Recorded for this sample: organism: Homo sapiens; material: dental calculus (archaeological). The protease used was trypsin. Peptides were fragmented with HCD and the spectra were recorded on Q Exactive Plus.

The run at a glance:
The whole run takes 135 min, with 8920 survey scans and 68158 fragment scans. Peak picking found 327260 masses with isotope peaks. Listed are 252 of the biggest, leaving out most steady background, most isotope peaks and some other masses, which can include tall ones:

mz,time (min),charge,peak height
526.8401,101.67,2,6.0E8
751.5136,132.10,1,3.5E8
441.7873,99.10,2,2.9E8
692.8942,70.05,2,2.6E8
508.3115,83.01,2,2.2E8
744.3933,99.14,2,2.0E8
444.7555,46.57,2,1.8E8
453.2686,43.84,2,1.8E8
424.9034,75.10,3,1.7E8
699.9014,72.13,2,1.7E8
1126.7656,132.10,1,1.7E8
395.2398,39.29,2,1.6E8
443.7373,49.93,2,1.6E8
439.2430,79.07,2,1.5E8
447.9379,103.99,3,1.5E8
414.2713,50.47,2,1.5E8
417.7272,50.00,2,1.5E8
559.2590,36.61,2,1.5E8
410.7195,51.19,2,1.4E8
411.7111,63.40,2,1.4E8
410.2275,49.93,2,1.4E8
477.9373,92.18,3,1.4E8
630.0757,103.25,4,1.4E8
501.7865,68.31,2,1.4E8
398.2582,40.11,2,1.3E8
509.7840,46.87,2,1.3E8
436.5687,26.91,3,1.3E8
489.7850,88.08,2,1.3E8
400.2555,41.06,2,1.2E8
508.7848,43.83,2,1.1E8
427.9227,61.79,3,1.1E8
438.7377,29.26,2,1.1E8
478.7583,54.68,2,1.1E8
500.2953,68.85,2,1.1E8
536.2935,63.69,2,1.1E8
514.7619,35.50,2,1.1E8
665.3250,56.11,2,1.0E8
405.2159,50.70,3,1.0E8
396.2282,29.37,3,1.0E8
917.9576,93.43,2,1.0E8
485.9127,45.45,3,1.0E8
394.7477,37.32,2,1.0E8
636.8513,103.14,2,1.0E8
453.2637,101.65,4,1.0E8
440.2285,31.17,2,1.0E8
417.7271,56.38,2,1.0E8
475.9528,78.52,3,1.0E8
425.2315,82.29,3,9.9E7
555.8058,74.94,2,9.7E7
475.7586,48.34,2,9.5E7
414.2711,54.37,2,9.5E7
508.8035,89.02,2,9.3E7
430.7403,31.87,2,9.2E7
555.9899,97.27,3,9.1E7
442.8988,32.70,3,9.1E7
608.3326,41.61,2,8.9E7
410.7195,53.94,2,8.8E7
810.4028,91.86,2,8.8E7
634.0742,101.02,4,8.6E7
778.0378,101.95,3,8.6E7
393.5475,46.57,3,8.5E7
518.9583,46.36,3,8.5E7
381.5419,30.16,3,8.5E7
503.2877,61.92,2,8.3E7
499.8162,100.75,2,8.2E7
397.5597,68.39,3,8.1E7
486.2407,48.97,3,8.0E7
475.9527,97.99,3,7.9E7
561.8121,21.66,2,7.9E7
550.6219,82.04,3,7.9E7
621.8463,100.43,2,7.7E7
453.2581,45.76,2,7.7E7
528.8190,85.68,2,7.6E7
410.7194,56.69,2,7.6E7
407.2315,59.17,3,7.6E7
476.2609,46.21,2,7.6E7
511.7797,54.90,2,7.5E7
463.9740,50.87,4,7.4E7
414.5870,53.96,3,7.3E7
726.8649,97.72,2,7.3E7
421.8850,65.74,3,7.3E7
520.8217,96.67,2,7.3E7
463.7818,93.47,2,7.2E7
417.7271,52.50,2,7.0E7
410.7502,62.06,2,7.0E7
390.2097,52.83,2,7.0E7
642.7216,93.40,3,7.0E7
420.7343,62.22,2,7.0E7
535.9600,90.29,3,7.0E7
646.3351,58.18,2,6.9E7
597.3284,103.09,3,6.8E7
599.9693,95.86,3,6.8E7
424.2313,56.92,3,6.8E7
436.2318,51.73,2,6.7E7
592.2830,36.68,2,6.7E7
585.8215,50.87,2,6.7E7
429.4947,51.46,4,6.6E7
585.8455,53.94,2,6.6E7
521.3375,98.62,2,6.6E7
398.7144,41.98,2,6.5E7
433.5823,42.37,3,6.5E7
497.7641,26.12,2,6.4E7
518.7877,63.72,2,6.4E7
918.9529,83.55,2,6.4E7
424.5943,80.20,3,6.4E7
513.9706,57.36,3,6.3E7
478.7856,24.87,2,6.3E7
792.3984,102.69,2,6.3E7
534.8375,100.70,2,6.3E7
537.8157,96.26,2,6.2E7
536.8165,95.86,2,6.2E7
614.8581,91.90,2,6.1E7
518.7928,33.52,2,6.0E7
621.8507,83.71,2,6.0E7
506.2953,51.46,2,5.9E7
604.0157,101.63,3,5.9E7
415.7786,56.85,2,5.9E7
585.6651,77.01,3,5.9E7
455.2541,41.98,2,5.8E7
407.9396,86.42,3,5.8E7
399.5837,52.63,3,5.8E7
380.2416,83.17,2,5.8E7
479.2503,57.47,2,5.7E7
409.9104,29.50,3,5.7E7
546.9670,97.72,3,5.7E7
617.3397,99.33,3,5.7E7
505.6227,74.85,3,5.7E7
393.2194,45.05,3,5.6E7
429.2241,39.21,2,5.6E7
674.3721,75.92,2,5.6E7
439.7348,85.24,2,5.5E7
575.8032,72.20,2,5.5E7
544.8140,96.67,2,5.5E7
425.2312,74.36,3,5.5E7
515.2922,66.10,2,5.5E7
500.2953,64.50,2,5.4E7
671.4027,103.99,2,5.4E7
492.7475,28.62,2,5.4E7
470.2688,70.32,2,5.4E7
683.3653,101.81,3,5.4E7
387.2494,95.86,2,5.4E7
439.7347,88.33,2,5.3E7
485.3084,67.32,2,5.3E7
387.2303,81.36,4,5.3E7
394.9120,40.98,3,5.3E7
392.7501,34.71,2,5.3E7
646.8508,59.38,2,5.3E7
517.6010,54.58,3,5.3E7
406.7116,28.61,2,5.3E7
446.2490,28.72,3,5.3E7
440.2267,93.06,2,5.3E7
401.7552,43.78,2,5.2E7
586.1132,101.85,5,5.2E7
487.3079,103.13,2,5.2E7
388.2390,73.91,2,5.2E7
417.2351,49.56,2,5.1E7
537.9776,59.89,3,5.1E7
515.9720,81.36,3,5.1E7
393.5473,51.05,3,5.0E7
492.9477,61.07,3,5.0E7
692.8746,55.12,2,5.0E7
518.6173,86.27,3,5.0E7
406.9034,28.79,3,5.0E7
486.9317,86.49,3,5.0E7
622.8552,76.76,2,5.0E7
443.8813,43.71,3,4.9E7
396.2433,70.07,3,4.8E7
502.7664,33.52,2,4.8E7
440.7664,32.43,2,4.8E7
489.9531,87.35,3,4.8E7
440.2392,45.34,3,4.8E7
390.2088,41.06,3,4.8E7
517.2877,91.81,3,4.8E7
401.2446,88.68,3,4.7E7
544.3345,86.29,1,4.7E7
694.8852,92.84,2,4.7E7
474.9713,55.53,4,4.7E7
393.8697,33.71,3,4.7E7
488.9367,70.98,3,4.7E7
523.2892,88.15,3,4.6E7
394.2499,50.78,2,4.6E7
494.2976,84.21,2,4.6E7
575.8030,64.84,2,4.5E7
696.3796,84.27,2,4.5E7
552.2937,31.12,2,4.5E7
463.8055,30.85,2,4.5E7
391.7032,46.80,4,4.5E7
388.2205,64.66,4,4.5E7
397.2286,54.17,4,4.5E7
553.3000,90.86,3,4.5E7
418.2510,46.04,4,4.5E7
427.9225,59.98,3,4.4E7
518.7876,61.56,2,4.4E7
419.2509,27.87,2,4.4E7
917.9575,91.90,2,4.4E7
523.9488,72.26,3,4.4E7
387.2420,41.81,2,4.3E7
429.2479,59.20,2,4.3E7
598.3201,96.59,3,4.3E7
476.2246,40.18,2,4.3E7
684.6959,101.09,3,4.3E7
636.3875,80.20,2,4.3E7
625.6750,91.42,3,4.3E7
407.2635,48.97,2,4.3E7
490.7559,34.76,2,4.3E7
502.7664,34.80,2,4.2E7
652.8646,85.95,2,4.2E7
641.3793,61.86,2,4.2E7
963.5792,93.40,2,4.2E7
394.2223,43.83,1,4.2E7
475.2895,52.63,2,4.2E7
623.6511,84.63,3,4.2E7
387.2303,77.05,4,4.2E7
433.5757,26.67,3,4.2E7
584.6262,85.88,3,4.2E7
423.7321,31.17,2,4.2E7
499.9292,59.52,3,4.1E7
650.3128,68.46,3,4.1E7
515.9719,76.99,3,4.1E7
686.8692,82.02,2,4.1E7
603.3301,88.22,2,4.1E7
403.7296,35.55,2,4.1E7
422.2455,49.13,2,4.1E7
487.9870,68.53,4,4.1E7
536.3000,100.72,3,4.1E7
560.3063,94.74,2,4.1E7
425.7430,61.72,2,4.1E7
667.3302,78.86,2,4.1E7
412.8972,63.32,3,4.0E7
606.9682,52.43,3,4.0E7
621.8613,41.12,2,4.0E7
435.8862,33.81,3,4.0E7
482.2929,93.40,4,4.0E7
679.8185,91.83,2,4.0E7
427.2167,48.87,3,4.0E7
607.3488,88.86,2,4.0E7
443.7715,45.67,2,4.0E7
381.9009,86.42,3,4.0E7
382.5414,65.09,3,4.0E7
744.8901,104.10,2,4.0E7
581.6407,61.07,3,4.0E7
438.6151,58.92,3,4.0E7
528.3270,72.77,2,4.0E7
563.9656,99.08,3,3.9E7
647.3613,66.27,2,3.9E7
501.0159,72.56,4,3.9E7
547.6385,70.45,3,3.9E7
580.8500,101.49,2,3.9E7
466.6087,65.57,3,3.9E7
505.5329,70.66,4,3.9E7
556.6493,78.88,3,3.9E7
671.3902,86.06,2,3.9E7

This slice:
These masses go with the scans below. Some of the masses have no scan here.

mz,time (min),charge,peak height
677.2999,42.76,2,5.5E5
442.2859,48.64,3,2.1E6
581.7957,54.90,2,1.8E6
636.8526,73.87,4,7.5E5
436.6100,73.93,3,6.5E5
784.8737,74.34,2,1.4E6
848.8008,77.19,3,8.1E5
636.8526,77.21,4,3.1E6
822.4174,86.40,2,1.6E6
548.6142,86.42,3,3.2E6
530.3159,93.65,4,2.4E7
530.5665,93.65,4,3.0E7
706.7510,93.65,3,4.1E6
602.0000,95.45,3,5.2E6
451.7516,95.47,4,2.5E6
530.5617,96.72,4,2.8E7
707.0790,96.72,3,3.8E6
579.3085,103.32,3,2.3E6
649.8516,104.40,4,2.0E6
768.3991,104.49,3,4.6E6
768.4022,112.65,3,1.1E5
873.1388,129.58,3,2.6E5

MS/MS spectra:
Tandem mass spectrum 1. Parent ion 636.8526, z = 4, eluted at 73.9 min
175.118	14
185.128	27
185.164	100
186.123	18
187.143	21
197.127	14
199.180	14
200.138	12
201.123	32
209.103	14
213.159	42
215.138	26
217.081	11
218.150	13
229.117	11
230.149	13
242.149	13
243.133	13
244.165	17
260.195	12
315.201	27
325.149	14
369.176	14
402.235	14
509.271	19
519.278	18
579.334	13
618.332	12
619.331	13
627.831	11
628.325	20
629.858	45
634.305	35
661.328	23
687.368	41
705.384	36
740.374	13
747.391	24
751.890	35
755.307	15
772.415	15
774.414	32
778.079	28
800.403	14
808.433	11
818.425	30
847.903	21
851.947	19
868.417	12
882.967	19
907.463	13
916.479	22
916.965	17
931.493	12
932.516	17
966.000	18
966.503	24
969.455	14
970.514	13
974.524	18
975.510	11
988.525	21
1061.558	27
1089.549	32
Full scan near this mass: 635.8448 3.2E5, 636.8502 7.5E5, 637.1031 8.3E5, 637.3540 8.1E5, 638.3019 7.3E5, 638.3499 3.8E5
Ions assigned:
218.150	y2 +AK
315.201	y3 +P
402.235	y4 +S
579.334	y12^2
629.858	y13^2 +T
687.368	y14^2 +D
751.890	y15^2 +E
808.433	y16^2 +I
851.947	y17^2 +S
916.479	y18^2 +E
966.000	y19^2 +V
778.079	y23^3
213.159	b2 +VL
200.138	y2-H2O
201.123	y2-NH3
242.149	y5-H2O^2
907.463	y18-H2O^2
185.164	a2
966.503	y19^2 M+1
Leading candidate: VLTATKVESIEDTGSGVRVTVSPAK
How sure: confident

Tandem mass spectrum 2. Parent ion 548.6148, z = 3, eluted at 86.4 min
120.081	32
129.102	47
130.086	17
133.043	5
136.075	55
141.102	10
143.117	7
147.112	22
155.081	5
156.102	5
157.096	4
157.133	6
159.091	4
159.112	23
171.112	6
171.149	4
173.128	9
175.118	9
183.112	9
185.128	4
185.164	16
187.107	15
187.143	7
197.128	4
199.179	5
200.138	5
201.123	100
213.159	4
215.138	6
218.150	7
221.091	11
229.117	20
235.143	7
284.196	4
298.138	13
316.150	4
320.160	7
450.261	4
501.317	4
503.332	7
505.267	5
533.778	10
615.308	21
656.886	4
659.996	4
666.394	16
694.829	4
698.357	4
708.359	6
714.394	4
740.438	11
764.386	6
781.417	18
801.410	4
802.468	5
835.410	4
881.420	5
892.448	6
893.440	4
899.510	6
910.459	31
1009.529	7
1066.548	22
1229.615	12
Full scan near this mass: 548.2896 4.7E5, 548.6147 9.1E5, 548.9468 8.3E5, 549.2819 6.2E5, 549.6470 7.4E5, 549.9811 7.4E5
Ions assigned:
147.112	y1 +K
503.332	y4 +TRV
666.394	y5 +Y
781.417	y6 +D
910.459	y7 +E
1009.529	y8 +V
505.267	y8^2
1066.548	y9 +G
533.778	y9^2
1229.615	y10 +Y
615.308	y10^2
708.359	y12^2 +SV
229.117	b2 +DL
316.150	b3 +S
129.102	y1-H2O
130.086	y1-NH3
764.386	y6-NH3
892.448	y7-H2O
893.440	y7-NH3
298.138	b3-H2O
201.123	a2
157.096	int. GV
159.112	int. SV-CO
187.107	int. SV
221.091	int. YG
320.160	int. VYG
136.075	imm. Y
Leading candidate: DLSVYGVEDYTRVK
How sure: confident

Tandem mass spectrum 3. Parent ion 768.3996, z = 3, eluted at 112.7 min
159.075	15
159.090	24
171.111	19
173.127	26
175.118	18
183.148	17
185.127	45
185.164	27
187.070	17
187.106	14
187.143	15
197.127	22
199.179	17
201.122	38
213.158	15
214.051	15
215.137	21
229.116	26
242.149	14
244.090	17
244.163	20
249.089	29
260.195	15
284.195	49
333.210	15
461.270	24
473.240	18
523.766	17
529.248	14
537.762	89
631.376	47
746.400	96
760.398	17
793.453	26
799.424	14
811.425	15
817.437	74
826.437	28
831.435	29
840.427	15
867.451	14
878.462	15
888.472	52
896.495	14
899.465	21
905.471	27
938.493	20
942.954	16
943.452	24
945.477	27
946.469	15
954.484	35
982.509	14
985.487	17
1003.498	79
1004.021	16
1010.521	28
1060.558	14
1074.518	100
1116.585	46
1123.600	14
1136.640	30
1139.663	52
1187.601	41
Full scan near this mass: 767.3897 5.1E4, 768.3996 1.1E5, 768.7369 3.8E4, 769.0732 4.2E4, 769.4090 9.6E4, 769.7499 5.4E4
Ions assigned:
333.210	y3 +SVK
461.270	y5 +GA
631.376	y7 +GL
746.400	y8 +N(deam)
817.437	y9 +A
888.472	y10 +A
1003.498	y11 +D
1116.585	y12 +L
249.089	b2 +TM(ox)
760.398	b6
831.435	b7 +A
945.477	b8 +N
473.240	b8^2
1074.518	b9 +E
537.762	b9^2
1187.601	b10 +I
799.424	y9-H2O
985.487	y11-H2O
1010.521	b9-CH4SO
529.248	b9-NH3^2
1123.600	b10-CH4SO
159.075	int. AS
171.111	int. GL
185.127	int. LA
187.070	int. DA
187.106	int. SV
201.122	int. LD-CO
229.116	int. LD
242.149	int. LGA
244.090	int. NE
Leading candidate: TM(ox)IERLANEILDAAN(deam)GLGASVK
How sure: possible
Close rivals: TM(ox)IERLANELLDAAN(deam)GLGASVK - possible

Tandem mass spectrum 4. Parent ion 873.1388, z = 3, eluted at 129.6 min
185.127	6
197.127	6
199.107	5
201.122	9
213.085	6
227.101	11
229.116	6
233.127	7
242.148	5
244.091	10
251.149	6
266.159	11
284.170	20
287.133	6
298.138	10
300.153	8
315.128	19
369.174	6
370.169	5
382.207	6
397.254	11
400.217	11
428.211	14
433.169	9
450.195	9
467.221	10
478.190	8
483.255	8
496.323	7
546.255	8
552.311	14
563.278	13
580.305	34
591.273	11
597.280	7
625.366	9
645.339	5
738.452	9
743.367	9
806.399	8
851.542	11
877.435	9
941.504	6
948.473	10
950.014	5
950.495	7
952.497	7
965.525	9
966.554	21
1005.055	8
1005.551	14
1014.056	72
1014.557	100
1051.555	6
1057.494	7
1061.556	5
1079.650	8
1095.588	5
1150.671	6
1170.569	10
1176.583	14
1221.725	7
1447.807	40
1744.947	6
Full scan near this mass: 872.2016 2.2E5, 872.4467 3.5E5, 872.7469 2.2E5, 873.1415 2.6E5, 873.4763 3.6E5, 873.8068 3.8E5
Ions assigned:
284.170	y2 +HK
397.254	y3 +L
496.323	y4 +V
625.366	y5 +E
738.452	y6 +L
851.542	y7 +L
966.554	y8 +D
1079.650	y9 +I
1150.671	y10 +A
1221.725	y11 +A
1447.807	y13 +PE
965.525	y18^2
1014.056	y19^2 +P
1095.588	y20^2 +Y
244.091	b3 +GAD
315.128	b4 +A
428.211	b5 +I
591.273	b6 +Y
1057.494	b11
1170.569	b12 +I
266.159	y2-H2O
1005.055	y19-H2O^2
1005.551	y19-NH3^2
287.133	a4
400.217	a5
563.278	a6
185.127	int. AI
199.107	int. PE-CO
201.122	int. ID-CO
227.101	int. PE
229.116	int. ID
251.149	int. LH
298.138	int. PEA
300.153	int. DAI
369.174	int. PEAA
370.169	int. PGTN
467.221	int. PPGTN
483.255	int. PGTNI
580.305	int. PPGTNI
1014.557	y19^2 M+1
Leading candidate: GADAIYPPGTNIPEAAIDLLEVLHK
How sure: probable

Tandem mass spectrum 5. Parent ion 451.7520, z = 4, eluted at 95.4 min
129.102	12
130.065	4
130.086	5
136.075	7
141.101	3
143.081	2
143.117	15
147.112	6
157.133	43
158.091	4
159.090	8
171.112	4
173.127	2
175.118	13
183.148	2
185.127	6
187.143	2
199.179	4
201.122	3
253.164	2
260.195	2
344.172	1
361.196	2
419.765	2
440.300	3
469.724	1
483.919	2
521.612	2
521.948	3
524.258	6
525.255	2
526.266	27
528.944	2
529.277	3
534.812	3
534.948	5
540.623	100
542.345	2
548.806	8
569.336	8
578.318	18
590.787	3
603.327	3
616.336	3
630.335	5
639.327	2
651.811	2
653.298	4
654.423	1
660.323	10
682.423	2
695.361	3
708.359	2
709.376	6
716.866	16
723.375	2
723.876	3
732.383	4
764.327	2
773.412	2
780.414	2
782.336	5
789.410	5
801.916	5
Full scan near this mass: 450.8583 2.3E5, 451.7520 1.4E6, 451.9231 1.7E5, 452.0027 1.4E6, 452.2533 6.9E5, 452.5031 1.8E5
Ions assigned:
175.118	y1 +R
361.196	y2 +W
524.258	y3 +Y
653.298	y4 +E
782.336	y5 +E
469.724	y6^2 +R
526.266	y7^2 +L
590.787	y8^2 +E
483.919	y10^3 +IR
521.612	y11^3 +L
540.623	y12^3 +G
578.318	y13^3 +I
185.127	b2 +AI
158.091	y1-NH3
344.172	y2-NH3
764.327	y5-H2O
660.323	y9-NH3^2
716.866	y10-NH3^2
773.412	y11-NH3^2
801.916	y12-NH3^2
157.133	a2
143.117	int. IG-CO
171.112	int. IG
136.075	imm. Y
159.090	imm. W
521.948	y11^3 M+1
Leading candidate: AIGLIRELREEYWR
How sure: confident

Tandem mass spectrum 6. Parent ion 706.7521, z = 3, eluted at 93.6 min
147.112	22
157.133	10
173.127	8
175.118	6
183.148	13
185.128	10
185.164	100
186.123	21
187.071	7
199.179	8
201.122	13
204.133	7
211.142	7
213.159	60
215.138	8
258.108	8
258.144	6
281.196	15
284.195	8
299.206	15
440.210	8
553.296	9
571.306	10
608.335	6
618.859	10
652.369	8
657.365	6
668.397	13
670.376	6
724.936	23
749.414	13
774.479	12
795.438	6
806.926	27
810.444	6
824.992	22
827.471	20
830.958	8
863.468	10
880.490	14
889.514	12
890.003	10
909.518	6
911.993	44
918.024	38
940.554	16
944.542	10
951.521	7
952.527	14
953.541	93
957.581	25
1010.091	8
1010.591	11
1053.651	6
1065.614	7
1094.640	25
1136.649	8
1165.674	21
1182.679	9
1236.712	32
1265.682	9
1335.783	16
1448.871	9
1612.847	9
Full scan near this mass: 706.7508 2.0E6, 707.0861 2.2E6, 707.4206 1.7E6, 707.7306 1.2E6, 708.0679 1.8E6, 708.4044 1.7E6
Ions assigned:
147.112	y1 +K
957.581	y9
1094.640	y10 +H
1165.674	y11 +A
1236.712	y12 +A
618.859	y12^2
1335.783	y13 +V
668.397	y13^2
1448.871	y14 +L
724.936	y14^2
824.992	y16^2 +TV
889.514	y17^2 +E
918.024	y18^2 +G
953.541	y19^2 +A
1010.091	y20^2 +L
213.159	b2 +VL
284.195	b3 +A
571.306	b6 +GET
670.376	b7 +V
880.490	b18^2
940.554	y9-NH3
909.518	y18-NH3^2
944.542	y19-H2O^2
553.296	b6-H2O
652.369	b7-H2O
185.164	a2
157.133	int. LA-CO
173.127	int. TV-CO
185.128	int. LA
187.071	int. GE
201.122	int. TV
258.108	int. AGE
1010.591	y20^2 M+1
Leading candidate: VLAGETVLVAAHGNSLRALVK
How sure: confident

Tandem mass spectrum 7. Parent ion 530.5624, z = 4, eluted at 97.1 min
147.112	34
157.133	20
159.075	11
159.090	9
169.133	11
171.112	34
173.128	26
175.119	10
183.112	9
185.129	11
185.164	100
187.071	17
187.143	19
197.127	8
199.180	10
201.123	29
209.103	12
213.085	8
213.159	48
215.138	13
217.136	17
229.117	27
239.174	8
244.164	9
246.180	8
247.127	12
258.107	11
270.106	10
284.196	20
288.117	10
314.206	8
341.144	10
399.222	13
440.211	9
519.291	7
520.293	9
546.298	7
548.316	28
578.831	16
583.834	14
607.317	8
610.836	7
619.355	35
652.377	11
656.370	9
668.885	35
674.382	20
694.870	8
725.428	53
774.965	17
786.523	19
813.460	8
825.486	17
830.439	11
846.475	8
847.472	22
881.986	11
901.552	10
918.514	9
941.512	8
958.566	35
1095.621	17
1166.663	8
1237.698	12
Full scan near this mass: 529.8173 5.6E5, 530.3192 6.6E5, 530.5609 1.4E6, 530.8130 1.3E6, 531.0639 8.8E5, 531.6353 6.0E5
Against scan 6, the neutral mass is about 0.99 Da heavier. Recurring here: scan 6's b2, b3 and y1. Shifted by that mass, divided by the ion's charge: scan 6's y9 to 958.566, y10 to 1095.621, y11 to 1166.663, y12 to 1237.698, y12^2 to 619.355.
Ions assigned:
147.112	y1 +K
246.180	y2 +V
786.523	y7
901.552	y8 +N(deam)
958.566	y9 +G
1095.621	y10 +H
548.316	y10^2
1166.663	y11 +A
583.834	y11^2
1237.698	y12 +A
619.355	y12^2
668.885	y13^2 +V
725.428	y14^2 +L
774.965	y15^2 +V
825.486	y16^2 +T
918.514	y18^2 +GE
213.159	b2 +VL
284.196	b3 +A
610.836	y12-NH3^2
185.164	a2
157.133	int. LA-CO
159.075	int. GE-CO
171.112	int. VA
173.128	int. TV-CO
183.112	int. TV-H2O
185.129	int. LA
187.071	int. GE
201.123	int. TV
209.103	int. AH
258.107	int. AGE
270.106	int. GET-H2O
288.117	int. GET
314.206	int. TVL
Leading candidate: VLAGETVLVAAHGN(deam)SLRALVK
How sure: confident

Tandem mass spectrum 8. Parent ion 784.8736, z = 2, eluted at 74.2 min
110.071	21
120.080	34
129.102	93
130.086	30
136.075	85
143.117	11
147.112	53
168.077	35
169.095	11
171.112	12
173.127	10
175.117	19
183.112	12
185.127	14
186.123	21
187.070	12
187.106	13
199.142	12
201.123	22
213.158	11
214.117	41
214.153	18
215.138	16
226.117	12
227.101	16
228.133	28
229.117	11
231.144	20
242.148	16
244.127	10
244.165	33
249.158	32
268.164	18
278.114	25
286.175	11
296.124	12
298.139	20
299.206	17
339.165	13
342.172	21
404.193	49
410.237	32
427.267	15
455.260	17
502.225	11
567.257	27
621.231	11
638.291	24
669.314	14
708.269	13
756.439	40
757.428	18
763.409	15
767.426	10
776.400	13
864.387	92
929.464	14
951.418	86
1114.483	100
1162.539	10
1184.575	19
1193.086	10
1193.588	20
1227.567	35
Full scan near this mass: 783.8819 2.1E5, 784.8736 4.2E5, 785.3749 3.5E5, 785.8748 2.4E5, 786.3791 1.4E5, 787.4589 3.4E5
Ions assigned:
147.112	y1 +K
244.165	y2 +P
404.193	y3 +C(cam)
567.257	y4 +Y
638.291	y5 +A
864.387	y7 +PE
951.418	y8 +S
1114.483	y9 +Y
1227.567	y10 +L
214.117	b3 +GGV
342.172	b4 +Q
455.260	b5 +L
129.102	y1-H2O
130.086	y1-NH3
669.314	y11-H2O^2
186.123	a3
427.267	a5
214.153	int. QL-CO
227.101	int. PE
228.133	int. VQ
242.148	int. QL
298.139	int. PEA
621.231	int. PEAYC(cam)
136.075	imm. Y
Leading candidate: GGVQLYSPEAYC(cam)PK
How sure: confident

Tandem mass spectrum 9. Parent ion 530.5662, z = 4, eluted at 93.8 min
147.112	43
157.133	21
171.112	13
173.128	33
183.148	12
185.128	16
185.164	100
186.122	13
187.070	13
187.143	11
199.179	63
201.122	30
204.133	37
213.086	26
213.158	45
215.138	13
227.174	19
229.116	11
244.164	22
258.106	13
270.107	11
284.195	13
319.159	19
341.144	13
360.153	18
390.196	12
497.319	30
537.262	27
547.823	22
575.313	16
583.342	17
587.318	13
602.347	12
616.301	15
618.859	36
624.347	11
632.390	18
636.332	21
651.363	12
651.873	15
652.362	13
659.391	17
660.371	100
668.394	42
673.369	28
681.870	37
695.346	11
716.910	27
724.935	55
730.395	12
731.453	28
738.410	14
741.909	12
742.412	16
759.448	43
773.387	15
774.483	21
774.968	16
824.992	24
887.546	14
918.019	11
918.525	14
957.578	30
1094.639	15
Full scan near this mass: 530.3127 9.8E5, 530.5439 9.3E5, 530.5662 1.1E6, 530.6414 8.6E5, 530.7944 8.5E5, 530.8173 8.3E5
Ions assigned:
147.112	y1 +K
957.578	y9
1094.639	y10 +H
547.823	y10^2
583.342	y11^2 +A
618.859	y12^2 +A
668.394	y13^2 +V
724.935	y14^2 +L
824.992	y16^2 +TV
918.019	y18^2 +GE
213.158	b2 +VL
284.195	b3 +A
659.391	y13-H2O^2
652.362	b7-H2O
185.164	a2
258.106	int. AGE
918.525	y18^2 M+1
Leading candidate: VLAGETVLVAAHGNSLRALVK with an M+1 precursor
How sure: confident

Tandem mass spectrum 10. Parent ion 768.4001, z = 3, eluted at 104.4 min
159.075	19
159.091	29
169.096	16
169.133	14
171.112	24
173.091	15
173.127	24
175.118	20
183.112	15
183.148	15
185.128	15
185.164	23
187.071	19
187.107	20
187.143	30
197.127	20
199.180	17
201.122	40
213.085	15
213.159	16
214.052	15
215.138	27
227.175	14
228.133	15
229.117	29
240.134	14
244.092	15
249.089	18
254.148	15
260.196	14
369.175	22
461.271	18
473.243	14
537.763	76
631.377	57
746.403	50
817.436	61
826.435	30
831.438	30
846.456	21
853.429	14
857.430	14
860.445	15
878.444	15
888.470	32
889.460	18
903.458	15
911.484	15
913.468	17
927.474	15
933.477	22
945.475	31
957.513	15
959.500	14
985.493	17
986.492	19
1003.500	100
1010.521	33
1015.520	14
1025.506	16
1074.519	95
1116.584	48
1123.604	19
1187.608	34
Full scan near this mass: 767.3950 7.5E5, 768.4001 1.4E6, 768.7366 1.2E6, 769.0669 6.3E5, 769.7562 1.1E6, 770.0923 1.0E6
Ions assigned:
461.271	y5
631.377	y7 +GL
746.403	y8 +N(deam)
817.436	y9 +A
888.470	y10 +A
1003.500	y11 +D
1116.584	y12 +L
249.089	b2 +TM(ox)
831.438	b7
945.475	b8 +N
473.243	b8^2
1074.519	b9 +E
537.763	b9^2
1187.608	b10 +I
985.493	y11-H2O
927.474	b8-H2O
1010.521	b9-CH4SO
1123.604	b10-CH4SO
159.075	int. AS
169.096	int. SV-H2O
171.112	int. GL
185.128	int. LA
187.071	int. DA
187.107	int. SV
199.180	int. IL-CO
201.122	int. LD-CO
227.175	int. IL
228.133	int. GLG
229.117	int. LD
244.092	int. NE
986.492	y11-H2O M+1
Leading candidate: TM(ox)IERLANEILDAAN(deam)GLGASVK
How sure: possible
Close rivals: TM(ox)IERLANELLDAAN(deam)GLGASVK - possible

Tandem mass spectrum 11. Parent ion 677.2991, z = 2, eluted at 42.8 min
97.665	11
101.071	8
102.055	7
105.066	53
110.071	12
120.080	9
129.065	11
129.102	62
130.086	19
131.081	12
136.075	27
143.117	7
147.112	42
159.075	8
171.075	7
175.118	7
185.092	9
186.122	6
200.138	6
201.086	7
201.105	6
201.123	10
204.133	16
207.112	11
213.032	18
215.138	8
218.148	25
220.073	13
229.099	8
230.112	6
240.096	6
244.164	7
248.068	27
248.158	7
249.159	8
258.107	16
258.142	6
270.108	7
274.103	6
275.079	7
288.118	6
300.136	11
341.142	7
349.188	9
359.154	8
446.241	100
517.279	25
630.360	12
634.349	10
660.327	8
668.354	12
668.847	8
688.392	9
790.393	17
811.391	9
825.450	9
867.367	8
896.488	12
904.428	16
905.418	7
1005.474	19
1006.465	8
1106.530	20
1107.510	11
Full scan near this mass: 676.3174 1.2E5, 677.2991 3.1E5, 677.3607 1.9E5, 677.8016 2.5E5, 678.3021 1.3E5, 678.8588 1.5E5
Ions assigned:
147.112	y1 +K
218.148	y2 +A
349.188	y3 +M
446.241	y4 +P
517.279	y5 +A
630.360	y6 +L
790.393	y7 +C(cam)
904.428	y8 +N
1005.474	y9 +T
1106.530	y10 +T
248.068	b2 +SC(cam)
129.102	y1-H2O
130.086	y1-NH3
200.138	y2-H2O
201.123	y2-NH3
220.073	a2
300.136	int. APM
Leading candidate: SC(cam)TTNC(cam)LAPMAK
How sure: confident

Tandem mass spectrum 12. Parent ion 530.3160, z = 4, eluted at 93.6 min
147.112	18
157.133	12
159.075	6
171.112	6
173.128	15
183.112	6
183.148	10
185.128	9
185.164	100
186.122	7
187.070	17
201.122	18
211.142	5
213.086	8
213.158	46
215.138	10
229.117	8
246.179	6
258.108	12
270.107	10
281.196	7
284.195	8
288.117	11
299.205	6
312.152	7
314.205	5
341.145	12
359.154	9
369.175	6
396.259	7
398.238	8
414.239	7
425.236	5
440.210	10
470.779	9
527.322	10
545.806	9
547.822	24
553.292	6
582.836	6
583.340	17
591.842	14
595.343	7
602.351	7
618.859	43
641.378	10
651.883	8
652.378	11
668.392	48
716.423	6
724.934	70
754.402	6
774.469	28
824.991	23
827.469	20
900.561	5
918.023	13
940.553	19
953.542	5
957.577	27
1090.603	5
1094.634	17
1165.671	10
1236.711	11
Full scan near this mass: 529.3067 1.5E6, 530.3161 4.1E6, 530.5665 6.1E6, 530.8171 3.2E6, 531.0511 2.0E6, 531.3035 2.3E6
Same neutral mass as scan 6, in a different charge state and at about the same time. Recurring here: that scan's y11, y12, y12^2, y13^2, y14^2, y16^2, y18^2 and y19^2.
Ions assigned:
147.112	y1 +K
246.179	y2 +V
900.561	y8
957.577	y9 +G
1094.634	y10 +H
547.822	y10^2
1165.671	y11 +A
583.340	y11^2
1236.711	y12 +A
618.859	y12^2
668.392	y13^2 +V
724.934	y14^2 +L
774.469	y15^2 +V
824.991	y16^2 +T
918.023	y18^2 +GE
953.542	y19^2 +A
213.158	b2 +VL
284.195	b3 +A
940.553	y9-NH3
470.779	y9-NH3^2
716.423	y14-NH3^2
553.292	b6-H2O
185.164	a2
157.133	int. LA-CO
159.075	int. GE-CO
171.112	int. VA
173.128	int. TV-CO
183.112	int. TV-H2O
185.128	int. LA
187.070	int. GE
201.122	int. TV
258.108	int. AGE
270.107	int. GET-H2O
288.117	int. GET
314.205	int. TVL
359.154	int. AGET
Leading candidate: VLAGETVLVAAHGNSLRALVK
How sure: confident

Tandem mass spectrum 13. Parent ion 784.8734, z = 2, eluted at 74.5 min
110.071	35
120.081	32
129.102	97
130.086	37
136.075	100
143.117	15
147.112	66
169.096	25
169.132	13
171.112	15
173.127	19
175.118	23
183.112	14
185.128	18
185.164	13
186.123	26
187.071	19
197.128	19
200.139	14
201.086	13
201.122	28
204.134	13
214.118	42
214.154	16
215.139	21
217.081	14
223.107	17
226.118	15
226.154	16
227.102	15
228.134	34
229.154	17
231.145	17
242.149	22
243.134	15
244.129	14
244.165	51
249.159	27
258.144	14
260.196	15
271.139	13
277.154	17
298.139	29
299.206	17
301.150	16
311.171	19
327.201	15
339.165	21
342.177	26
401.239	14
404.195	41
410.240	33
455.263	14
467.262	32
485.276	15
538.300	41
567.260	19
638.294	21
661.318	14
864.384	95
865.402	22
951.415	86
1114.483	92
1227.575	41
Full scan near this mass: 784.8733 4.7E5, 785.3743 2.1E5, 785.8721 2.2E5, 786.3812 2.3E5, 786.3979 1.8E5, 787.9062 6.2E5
Same precursor as scan 8 and at about the same time. Shared peaks include scan 8's y2, y3, y4, y5, y7, y8, y9 and y10.
Ions assigned:
147.112	y1 +K
244.165	y2 +P
404.195	y3 +C(cam)
567.260	y4 +Y
638.294	y5 +A
864.384	y7 +PE
951.415	y8 +S
1114.483	y9 +Y
1227.575	y10 +L
214.118	b3 +GGV
342.177	b4 +Q
455.263	b5 +L
129.102	y1-H2O
130.086	y1-NH3
226.154	y2-H2O
186.123	a3
200.139	int. VQ-CO
201.086	int. EA
214.154	int. QL-CO
227.102	int. PE
228.134	int. VQ
242.149	int. QL
249.159	int. LY-CO
277.154	int. LY
298.139	int. PEA
136.075	imm. Y
Leading candidate: GGVQLYSPEAYC(cam)PK
How sure: confident

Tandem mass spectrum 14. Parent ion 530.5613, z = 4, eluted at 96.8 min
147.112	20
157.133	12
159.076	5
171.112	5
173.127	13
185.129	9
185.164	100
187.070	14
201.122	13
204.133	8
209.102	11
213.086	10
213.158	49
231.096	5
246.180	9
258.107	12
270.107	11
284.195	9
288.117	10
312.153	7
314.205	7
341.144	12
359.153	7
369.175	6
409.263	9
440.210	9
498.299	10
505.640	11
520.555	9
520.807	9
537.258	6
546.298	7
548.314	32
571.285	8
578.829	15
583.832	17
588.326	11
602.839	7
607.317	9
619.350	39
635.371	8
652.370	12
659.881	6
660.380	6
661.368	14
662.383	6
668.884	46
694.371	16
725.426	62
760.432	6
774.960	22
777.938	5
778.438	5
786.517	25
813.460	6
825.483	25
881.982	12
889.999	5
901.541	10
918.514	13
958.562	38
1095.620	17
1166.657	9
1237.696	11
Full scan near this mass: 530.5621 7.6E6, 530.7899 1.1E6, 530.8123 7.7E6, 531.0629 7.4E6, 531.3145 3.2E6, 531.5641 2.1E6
Same precursor as scan 7 and at about the same time. Recurring here: that scan's y11^2, y12, y12^2, y13^2, y14^2, y15^2, y16^2 and y18^2.
Ions assigned:
147.112	y1 +K
246.180	y2 +V
786.517	y7
901.541	y8 +N(deam)
958.562	y9 +G
1095.620	y10 +H
548.314	y10^2
1166.657	y11 +A
583.832	y11^2
1237.696	y12 +A
619.350	y12^2
668.884	y13^2 +V
725.426	y14^2 +L
774.960	y15^2 +V
825.483	y16^2 +T
889.999	y17^2 +E
918.514	y18^2 +G
213.158	b2 +VL
284.195	b3 +A
659.881	y13-H2O^2
185.164	a2
157.133	int. LA-CO
159.076	int. GE-CO
171.112	int. VA
173.127	int. TV-CO
185.129	int. LA
187.070	int. GE
201.122	int. TV
209.102	int. AH
213.086	int. ET-H2O
231.096	int. ET
258.107	int. AGE
270.107	int. GET-H2O
288.117	int. GET
314.205	int. TVL
359.153	int. AGET
660.380	y13-H2O^2 M+1
Leading candidate: VLAGETVLVAAHGN(deam)SLRALVK
How sure: confident

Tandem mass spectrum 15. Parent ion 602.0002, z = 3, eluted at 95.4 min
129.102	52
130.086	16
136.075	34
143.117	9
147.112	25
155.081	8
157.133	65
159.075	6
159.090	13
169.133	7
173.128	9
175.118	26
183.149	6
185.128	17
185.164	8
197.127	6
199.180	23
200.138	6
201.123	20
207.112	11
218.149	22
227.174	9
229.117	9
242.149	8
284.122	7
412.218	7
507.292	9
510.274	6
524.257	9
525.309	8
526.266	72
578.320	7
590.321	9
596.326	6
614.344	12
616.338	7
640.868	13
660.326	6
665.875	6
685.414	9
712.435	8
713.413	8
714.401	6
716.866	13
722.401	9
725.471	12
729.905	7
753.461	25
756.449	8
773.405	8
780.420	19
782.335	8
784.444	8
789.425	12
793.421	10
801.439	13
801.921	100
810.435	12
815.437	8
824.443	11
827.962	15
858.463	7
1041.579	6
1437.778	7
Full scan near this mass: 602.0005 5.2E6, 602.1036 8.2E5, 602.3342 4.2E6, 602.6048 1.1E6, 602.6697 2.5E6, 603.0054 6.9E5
The same neutral mass as scan 5, in a different charge state and at about the same time. The peaks in common include scan 5's b2, y1, y3, y5, y7^2 and y13^3.
Ions assigned:
175.118	y1 +R
524.257	y3 +YW
782.335	y5 +EE
526.266	y7^2 +LR
810.435	y12^2
578.320	y13^3 +I
185.128	b2 +AI
242.149	b3 +G
753.461	b7
640.868	b11^2
722.401	b12^2 +Y
815.437	b13^2 +W
660.326	y9-NH3^2
716.866	y10-NH3^2
773.405	y11-NH3^2
801.921	y12-NH3^2
858.463	y13-NH3^2
157.133	a2
596.326	precursor-NH3^3
199.180	int. LI-CO
227.174	int. LI
136.075	imm. Y
159.090	imm. W
Leading candidate: AIGLIRELREEYWR
How sure: confident

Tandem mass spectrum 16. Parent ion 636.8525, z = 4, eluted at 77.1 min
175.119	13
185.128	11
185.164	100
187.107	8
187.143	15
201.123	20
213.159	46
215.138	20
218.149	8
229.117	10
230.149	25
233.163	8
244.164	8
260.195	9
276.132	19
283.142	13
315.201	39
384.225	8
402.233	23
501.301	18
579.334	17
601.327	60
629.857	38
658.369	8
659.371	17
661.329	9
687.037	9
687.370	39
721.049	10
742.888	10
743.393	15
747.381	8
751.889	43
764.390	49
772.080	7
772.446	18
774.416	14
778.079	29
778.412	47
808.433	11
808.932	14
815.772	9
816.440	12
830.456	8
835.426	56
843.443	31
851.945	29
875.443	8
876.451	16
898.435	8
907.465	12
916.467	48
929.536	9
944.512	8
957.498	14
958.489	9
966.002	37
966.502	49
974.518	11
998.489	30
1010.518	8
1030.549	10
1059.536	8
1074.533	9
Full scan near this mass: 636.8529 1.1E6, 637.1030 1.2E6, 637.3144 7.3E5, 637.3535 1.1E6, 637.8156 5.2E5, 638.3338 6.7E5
The same precursor as scan 1, but 3 min later. The peaks in common include that scan's y13^2, y14^2, y15^2, y16^2, y17^2, y18^2, y19^2 and y23^3.
Ions assigned:
218.149	y2 +AK
315.201	y3 +P
402.233	y4 +S
501.301	y5 +V
579.334	y12^2
629.857	y13^2 +T
687.370	y14^2 +D
751.889	y15^2 +E
808.433	y16^2 +I
851.945	y17^2 +S
916.467	y18^2 +E
966.002	y19^2 +V
687.037	y20^3 +K
778.079	y23^3 +TAT
815.772	y24^3 +L
213.159	b2 +VL
201.123	y2-NH3
384.225	y4-H2O
742.888	y15-H2O^2
907.465	y18-H2O^2
957.498	y19-NH3^2
835.426	b17-H2O^2
185.164	a2
187.107	int. VS
187.143	int. LT-CO
215.138	int. LT
229.117	int. VE
230.149	int. TK
743.393	y15-H2O^2 M+1
778.412	y23^3 M+1
808.932	y16^2 M+1
966.502	y19^2 M+1
Leading candidate: VLTATKVESIEDTGSGVRVTVSPAK
How sure: confident

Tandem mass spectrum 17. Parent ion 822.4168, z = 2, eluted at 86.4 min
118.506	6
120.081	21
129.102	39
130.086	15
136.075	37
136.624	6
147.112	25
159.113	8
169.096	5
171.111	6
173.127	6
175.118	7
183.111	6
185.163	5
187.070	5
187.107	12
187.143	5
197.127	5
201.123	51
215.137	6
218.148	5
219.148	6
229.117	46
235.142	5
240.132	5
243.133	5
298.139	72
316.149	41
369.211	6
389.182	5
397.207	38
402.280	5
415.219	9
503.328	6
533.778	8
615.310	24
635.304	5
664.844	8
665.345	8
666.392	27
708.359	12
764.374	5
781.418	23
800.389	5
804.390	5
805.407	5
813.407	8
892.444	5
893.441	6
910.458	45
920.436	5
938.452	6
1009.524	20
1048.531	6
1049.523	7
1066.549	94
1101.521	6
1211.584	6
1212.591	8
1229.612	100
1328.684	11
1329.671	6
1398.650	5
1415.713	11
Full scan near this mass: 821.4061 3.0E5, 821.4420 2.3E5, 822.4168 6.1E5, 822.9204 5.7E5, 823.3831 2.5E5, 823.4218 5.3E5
The same neutral mass as scan 2, in a different charge state and at about the same time. Shared peaks include scan 2's y6, y7, y8, y9, y9^2, y10, y10^2 and y12^2.
Ions assigned:
147.112	y1 +K
402.280	y3 +RV
503.328	y4 +T
666.392	y5 +Y
781.418	y6 +D
910.458	y7 +E
1009.524	y8 +V
1066.549	y9 +G
533.778	y9^2
1229.612	y10 +Y
615.310	y10^2
1328.684	y11 +V
664.844	y11^2
1415.713	y12 +S
708.359	y12^2
229.117	b2 +DL
316.149	b3 +S
415.219	b4 +V
635.304	b6 +YG
1398.650	b12
129.102	y1-H2O
130.086	y1-NH3
892.444	y7-H2O
893.441	y7-NH3
1048.531	y9-H2O
1049.523	y9-NH3
1212.591	y10-NH3
298.139	b3-H2O
397.207	b4-H2O
201.123	a2
813.407	precursor-H2O^2
159.113	int. SV-CO
169.096	int. SV-H2O
187.107	int. SV
136.075	imm. Y
665.345	y11^2 M+1
Leading candidate: DLSVYGVEDYTRVK
How sure: confident

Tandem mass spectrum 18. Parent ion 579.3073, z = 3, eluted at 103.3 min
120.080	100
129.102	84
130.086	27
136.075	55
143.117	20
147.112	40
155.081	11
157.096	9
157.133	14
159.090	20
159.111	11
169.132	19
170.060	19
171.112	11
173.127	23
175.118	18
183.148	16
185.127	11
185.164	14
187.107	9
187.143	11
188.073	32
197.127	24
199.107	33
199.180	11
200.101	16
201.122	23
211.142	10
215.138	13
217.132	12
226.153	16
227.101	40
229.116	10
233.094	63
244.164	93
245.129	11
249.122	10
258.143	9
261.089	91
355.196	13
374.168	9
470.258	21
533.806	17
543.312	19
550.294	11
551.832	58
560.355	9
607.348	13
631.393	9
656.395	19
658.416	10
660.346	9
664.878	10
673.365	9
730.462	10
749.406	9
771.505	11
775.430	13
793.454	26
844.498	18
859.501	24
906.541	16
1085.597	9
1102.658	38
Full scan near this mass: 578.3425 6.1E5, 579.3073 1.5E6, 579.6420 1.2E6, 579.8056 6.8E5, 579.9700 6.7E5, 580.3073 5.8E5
Ions assigned:
147.112	y1 +K
244.164	y2 +P
187.107	y3^2 +E
543.312	y5 +AV
656.395	y6 +I
793.454	y7 +H
906.541	y8 +I
1102.658	y10 +PV
551.832	y10^2
664.878	y12^2 +PE
261.089	b2 +ME
129.102	y1-H2O
130.086	y1-NH3
226.153	y2-H2O
355.196	y3-H2O
607.348	y11-H2O^2
233.094	a2
143.117	int. AV-CO
157.133	int. IA-CO
169.132	int. PV-CO
171.112	int. AV
185.127	int. IA
197.127	int. PV
199.107	int. PE-CO
201.122	int. VE-CO
217.132	int. FP-CO
227.101	int. PE
229.116	int. VE
245.129	int. FP
374.168	int. EFP
560.355	int. PVIHI
631.393	int. PVIHIA
673.365	int. PEPVIH
120.080	imm. F
Leading candidate: MEFPEPVIHIAVEPK
How sure: confident

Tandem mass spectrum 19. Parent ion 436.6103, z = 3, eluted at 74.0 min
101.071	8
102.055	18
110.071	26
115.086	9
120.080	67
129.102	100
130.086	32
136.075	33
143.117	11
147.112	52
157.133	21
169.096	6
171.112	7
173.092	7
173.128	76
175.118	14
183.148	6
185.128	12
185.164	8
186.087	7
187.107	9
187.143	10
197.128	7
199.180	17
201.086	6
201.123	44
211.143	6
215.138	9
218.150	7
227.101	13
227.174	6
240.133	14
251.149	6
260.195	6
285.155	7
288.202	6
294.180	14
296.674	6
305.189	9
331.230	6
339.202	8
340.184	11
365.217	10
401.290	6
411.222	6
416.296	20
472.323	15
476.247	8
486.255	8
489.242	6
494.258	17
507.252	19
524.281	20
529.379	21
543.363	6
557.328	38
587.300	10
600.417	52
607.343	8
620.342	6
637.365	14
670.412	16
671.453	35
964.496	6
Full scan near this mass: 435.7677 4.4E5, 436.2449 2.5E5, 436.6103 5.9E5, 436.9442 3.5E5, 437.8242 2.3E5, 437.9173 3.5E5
Ions assigned:
147.112	y1 +K
416.296	y3 +IR
529.379	y4 +I
600.417	y5 +A
671.453	y6 +A
240.133	b2 +(pyro)-QK
339.202	b3 +V
524.281	b5 +GQ
637.365	b6 +I
129.102	y1-H2O
130.086	y1-NH3
507.252	b5-NH3
620.342	b6-NH3
285.155	int. VGQ
101.071	imm. Q
Leading candidate: (pyro)-QKVGQIAAIIRK
How sure: confident

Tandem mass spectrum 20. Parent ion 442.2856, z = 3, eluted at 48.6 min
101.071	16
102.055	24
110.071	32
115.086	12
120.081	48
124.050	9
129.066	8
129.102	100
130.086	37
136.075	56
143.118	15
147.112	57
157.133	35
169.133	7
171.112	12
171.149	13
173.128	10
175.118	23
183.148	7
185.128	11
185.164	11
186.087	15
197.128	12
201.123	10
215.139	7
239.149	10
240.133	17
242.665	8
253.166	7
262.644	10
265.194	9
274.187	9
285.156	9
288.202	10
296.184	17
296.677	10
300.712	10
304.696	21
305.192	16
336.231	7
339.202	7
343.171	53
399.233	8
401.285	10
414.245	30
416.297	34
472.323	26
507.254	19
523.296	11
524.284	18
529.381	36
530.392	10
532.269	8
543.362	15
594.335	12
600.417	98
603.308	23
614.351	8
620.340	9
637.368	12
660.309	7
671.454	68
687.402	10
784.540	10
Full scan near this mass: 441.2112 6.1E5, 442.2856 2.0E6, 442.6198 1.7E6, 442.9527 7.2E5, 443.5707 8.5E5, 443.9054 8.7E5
Against scan 19, this peptide measures about 17.03 Da heavier. The peaks in common include scan 19's y1, y3, y4, y5 and y6.
Ions assigned:
147.112	y1 +K
416.297	y3 +IR
529.381	y4 +I
265.194	y4^2
600.417	y5 +A
300.712	y5^2
671.454	y6 +A
336.231	y6^2
784.540	y7 +I
129.102	y1-H2O
130.086	y1-NH3
239.149	b2-H2O
240.133	b2-NH3
120.081	b2-H2O^2
339.202	b3-NH3
523.296	b5-H2O
524.284	b5-NH3
262.644	b5-NH3^2
637.368	b6-NH3
101.071	a1
285.156	int. VGQ
Leading candidate: QKVGQIAAIIRK
How sure: confident

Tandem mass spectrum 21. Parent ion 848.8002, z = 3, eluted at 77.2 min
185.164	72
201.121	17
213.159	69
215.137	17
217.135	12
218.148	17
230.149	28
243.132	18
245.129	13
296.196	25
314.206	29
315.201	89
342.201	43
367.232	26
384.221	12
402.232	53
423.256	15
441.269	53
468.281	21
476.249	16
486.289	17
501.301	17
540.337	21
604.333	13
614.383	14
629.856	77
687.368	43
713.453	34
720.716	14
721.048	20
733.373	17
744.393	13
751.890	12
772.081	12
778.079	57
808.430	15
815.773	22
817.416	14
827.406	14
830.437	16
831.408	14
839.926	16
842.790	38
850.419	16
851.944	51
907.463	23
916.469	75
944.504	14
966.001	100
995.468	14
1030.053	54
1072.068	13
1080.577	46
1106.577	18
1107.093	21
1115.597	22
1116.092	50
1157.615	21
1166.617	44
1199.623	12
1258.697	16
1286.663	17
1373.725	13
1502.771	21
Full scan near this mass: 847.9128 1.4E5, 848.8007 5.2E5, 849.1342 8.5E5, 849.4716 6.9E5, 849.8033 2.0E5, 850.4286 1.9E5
The same neutral mass as scan 16, in a different charge state and at about the same time. Shared peaks include that scan's y14^2, y15^2, y16^2, y17^2, y18^2, y19^2, y23^3 and y24^3.
Ions assigned:
218.148	y2 +AK
315.201	y3 +P
402.232	y4 +S
501.301	y5 +V
1258.697	y13
629.856	y13^2
1373.725	y14 +D
687.368	y14^2
1502.771	y15 +E
751.890	y15^2
808.430	y16^2 +I
851.944	y17^2 +S
916.469	y18^2 +E
966.001	y19^2 +V
1030.053	y20^2 +K
1080.577	y21^2 +T
1116.092	y22^2 +A
744.393	y22^3
1166.617	y23^2 +T
778.079	y23^3
815.773	y24^3 +L
213.159	b2 +VL
314.206	b3 +T
486.289	b5 +AT
614.383	b6 +K
713.453	b7 +V
1286.663	b12
1072.068	b21^2
1115.597	b22^2 +S
201.121	y2-NH3
384.221	y4-H2O
907.463	y18-H2O^2
1157.615	y23-H2O^2
296.196	b3-H2O
367.232	b4-H2O
468.281	b5-H2O
1106.577	b22-H2O^2
1107.093	b22-NH3^2
185.164	a2
842.790	precursor-H2O^3
215.137	int. LT
230.149	int. TK
243.132	int. IE
Leading candidate: VLTATKVESIEDTGSGVRVTVSPAK
How sure: confident

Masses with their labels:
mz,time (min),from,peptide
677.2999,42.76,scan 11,SC(cam)TTNC(cam)LAPMAK
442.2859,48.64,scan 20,QKVGQIAAIIRK
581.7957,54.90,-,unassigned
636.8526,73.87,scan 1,VLTATKVESIEDTGSGVRVTVSPAK
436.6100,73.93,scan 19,(pyro)-QKVGQIAAIIRK
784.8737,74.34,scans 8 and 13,GGVQLYSPEAYC(cam)PK
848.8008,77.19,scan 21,VLTATKVESIEDTGSGVRVTVSPAK
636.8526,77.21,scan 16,VLTATKVESIEDTGSGVRVTVSPAK
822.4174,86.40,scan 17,DLSVYGVEDYTRVK
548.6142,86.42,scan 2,DLSVYGVEDYTRVK
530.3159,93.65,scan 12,VLAGETVLVAAHGNSLRALVK
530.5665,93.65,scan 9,VLAGETVLVAAHGNSLRALVK with an M+1 precursor
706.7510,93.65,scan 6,VLAGETVLVAAHGNSLRALVK
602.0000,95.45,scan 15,AIGLIRELREEYWR
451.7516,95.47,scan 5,AIGLIRELREEYWR
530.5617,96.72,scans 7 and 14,VLAGETVLVAAHGN(deam)SLRALVK
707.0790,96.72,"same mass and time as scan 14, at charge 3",VLAGETVLVAAHGN(deam)SLRALVK
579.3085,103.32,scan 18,MEFPEPVIHIAVEPK
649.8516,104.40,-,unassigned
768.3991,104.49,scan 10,TM(ox)IERLANEILDAAN(deam)GLGASVK (I or L uncertain)
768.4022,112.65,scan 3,TM(ox)IERLANEILDAAN(deam)GLGASVK (I or L uncertain)
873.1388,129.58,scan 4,GADAIYPPGTNIPEAAIDLLEVLHK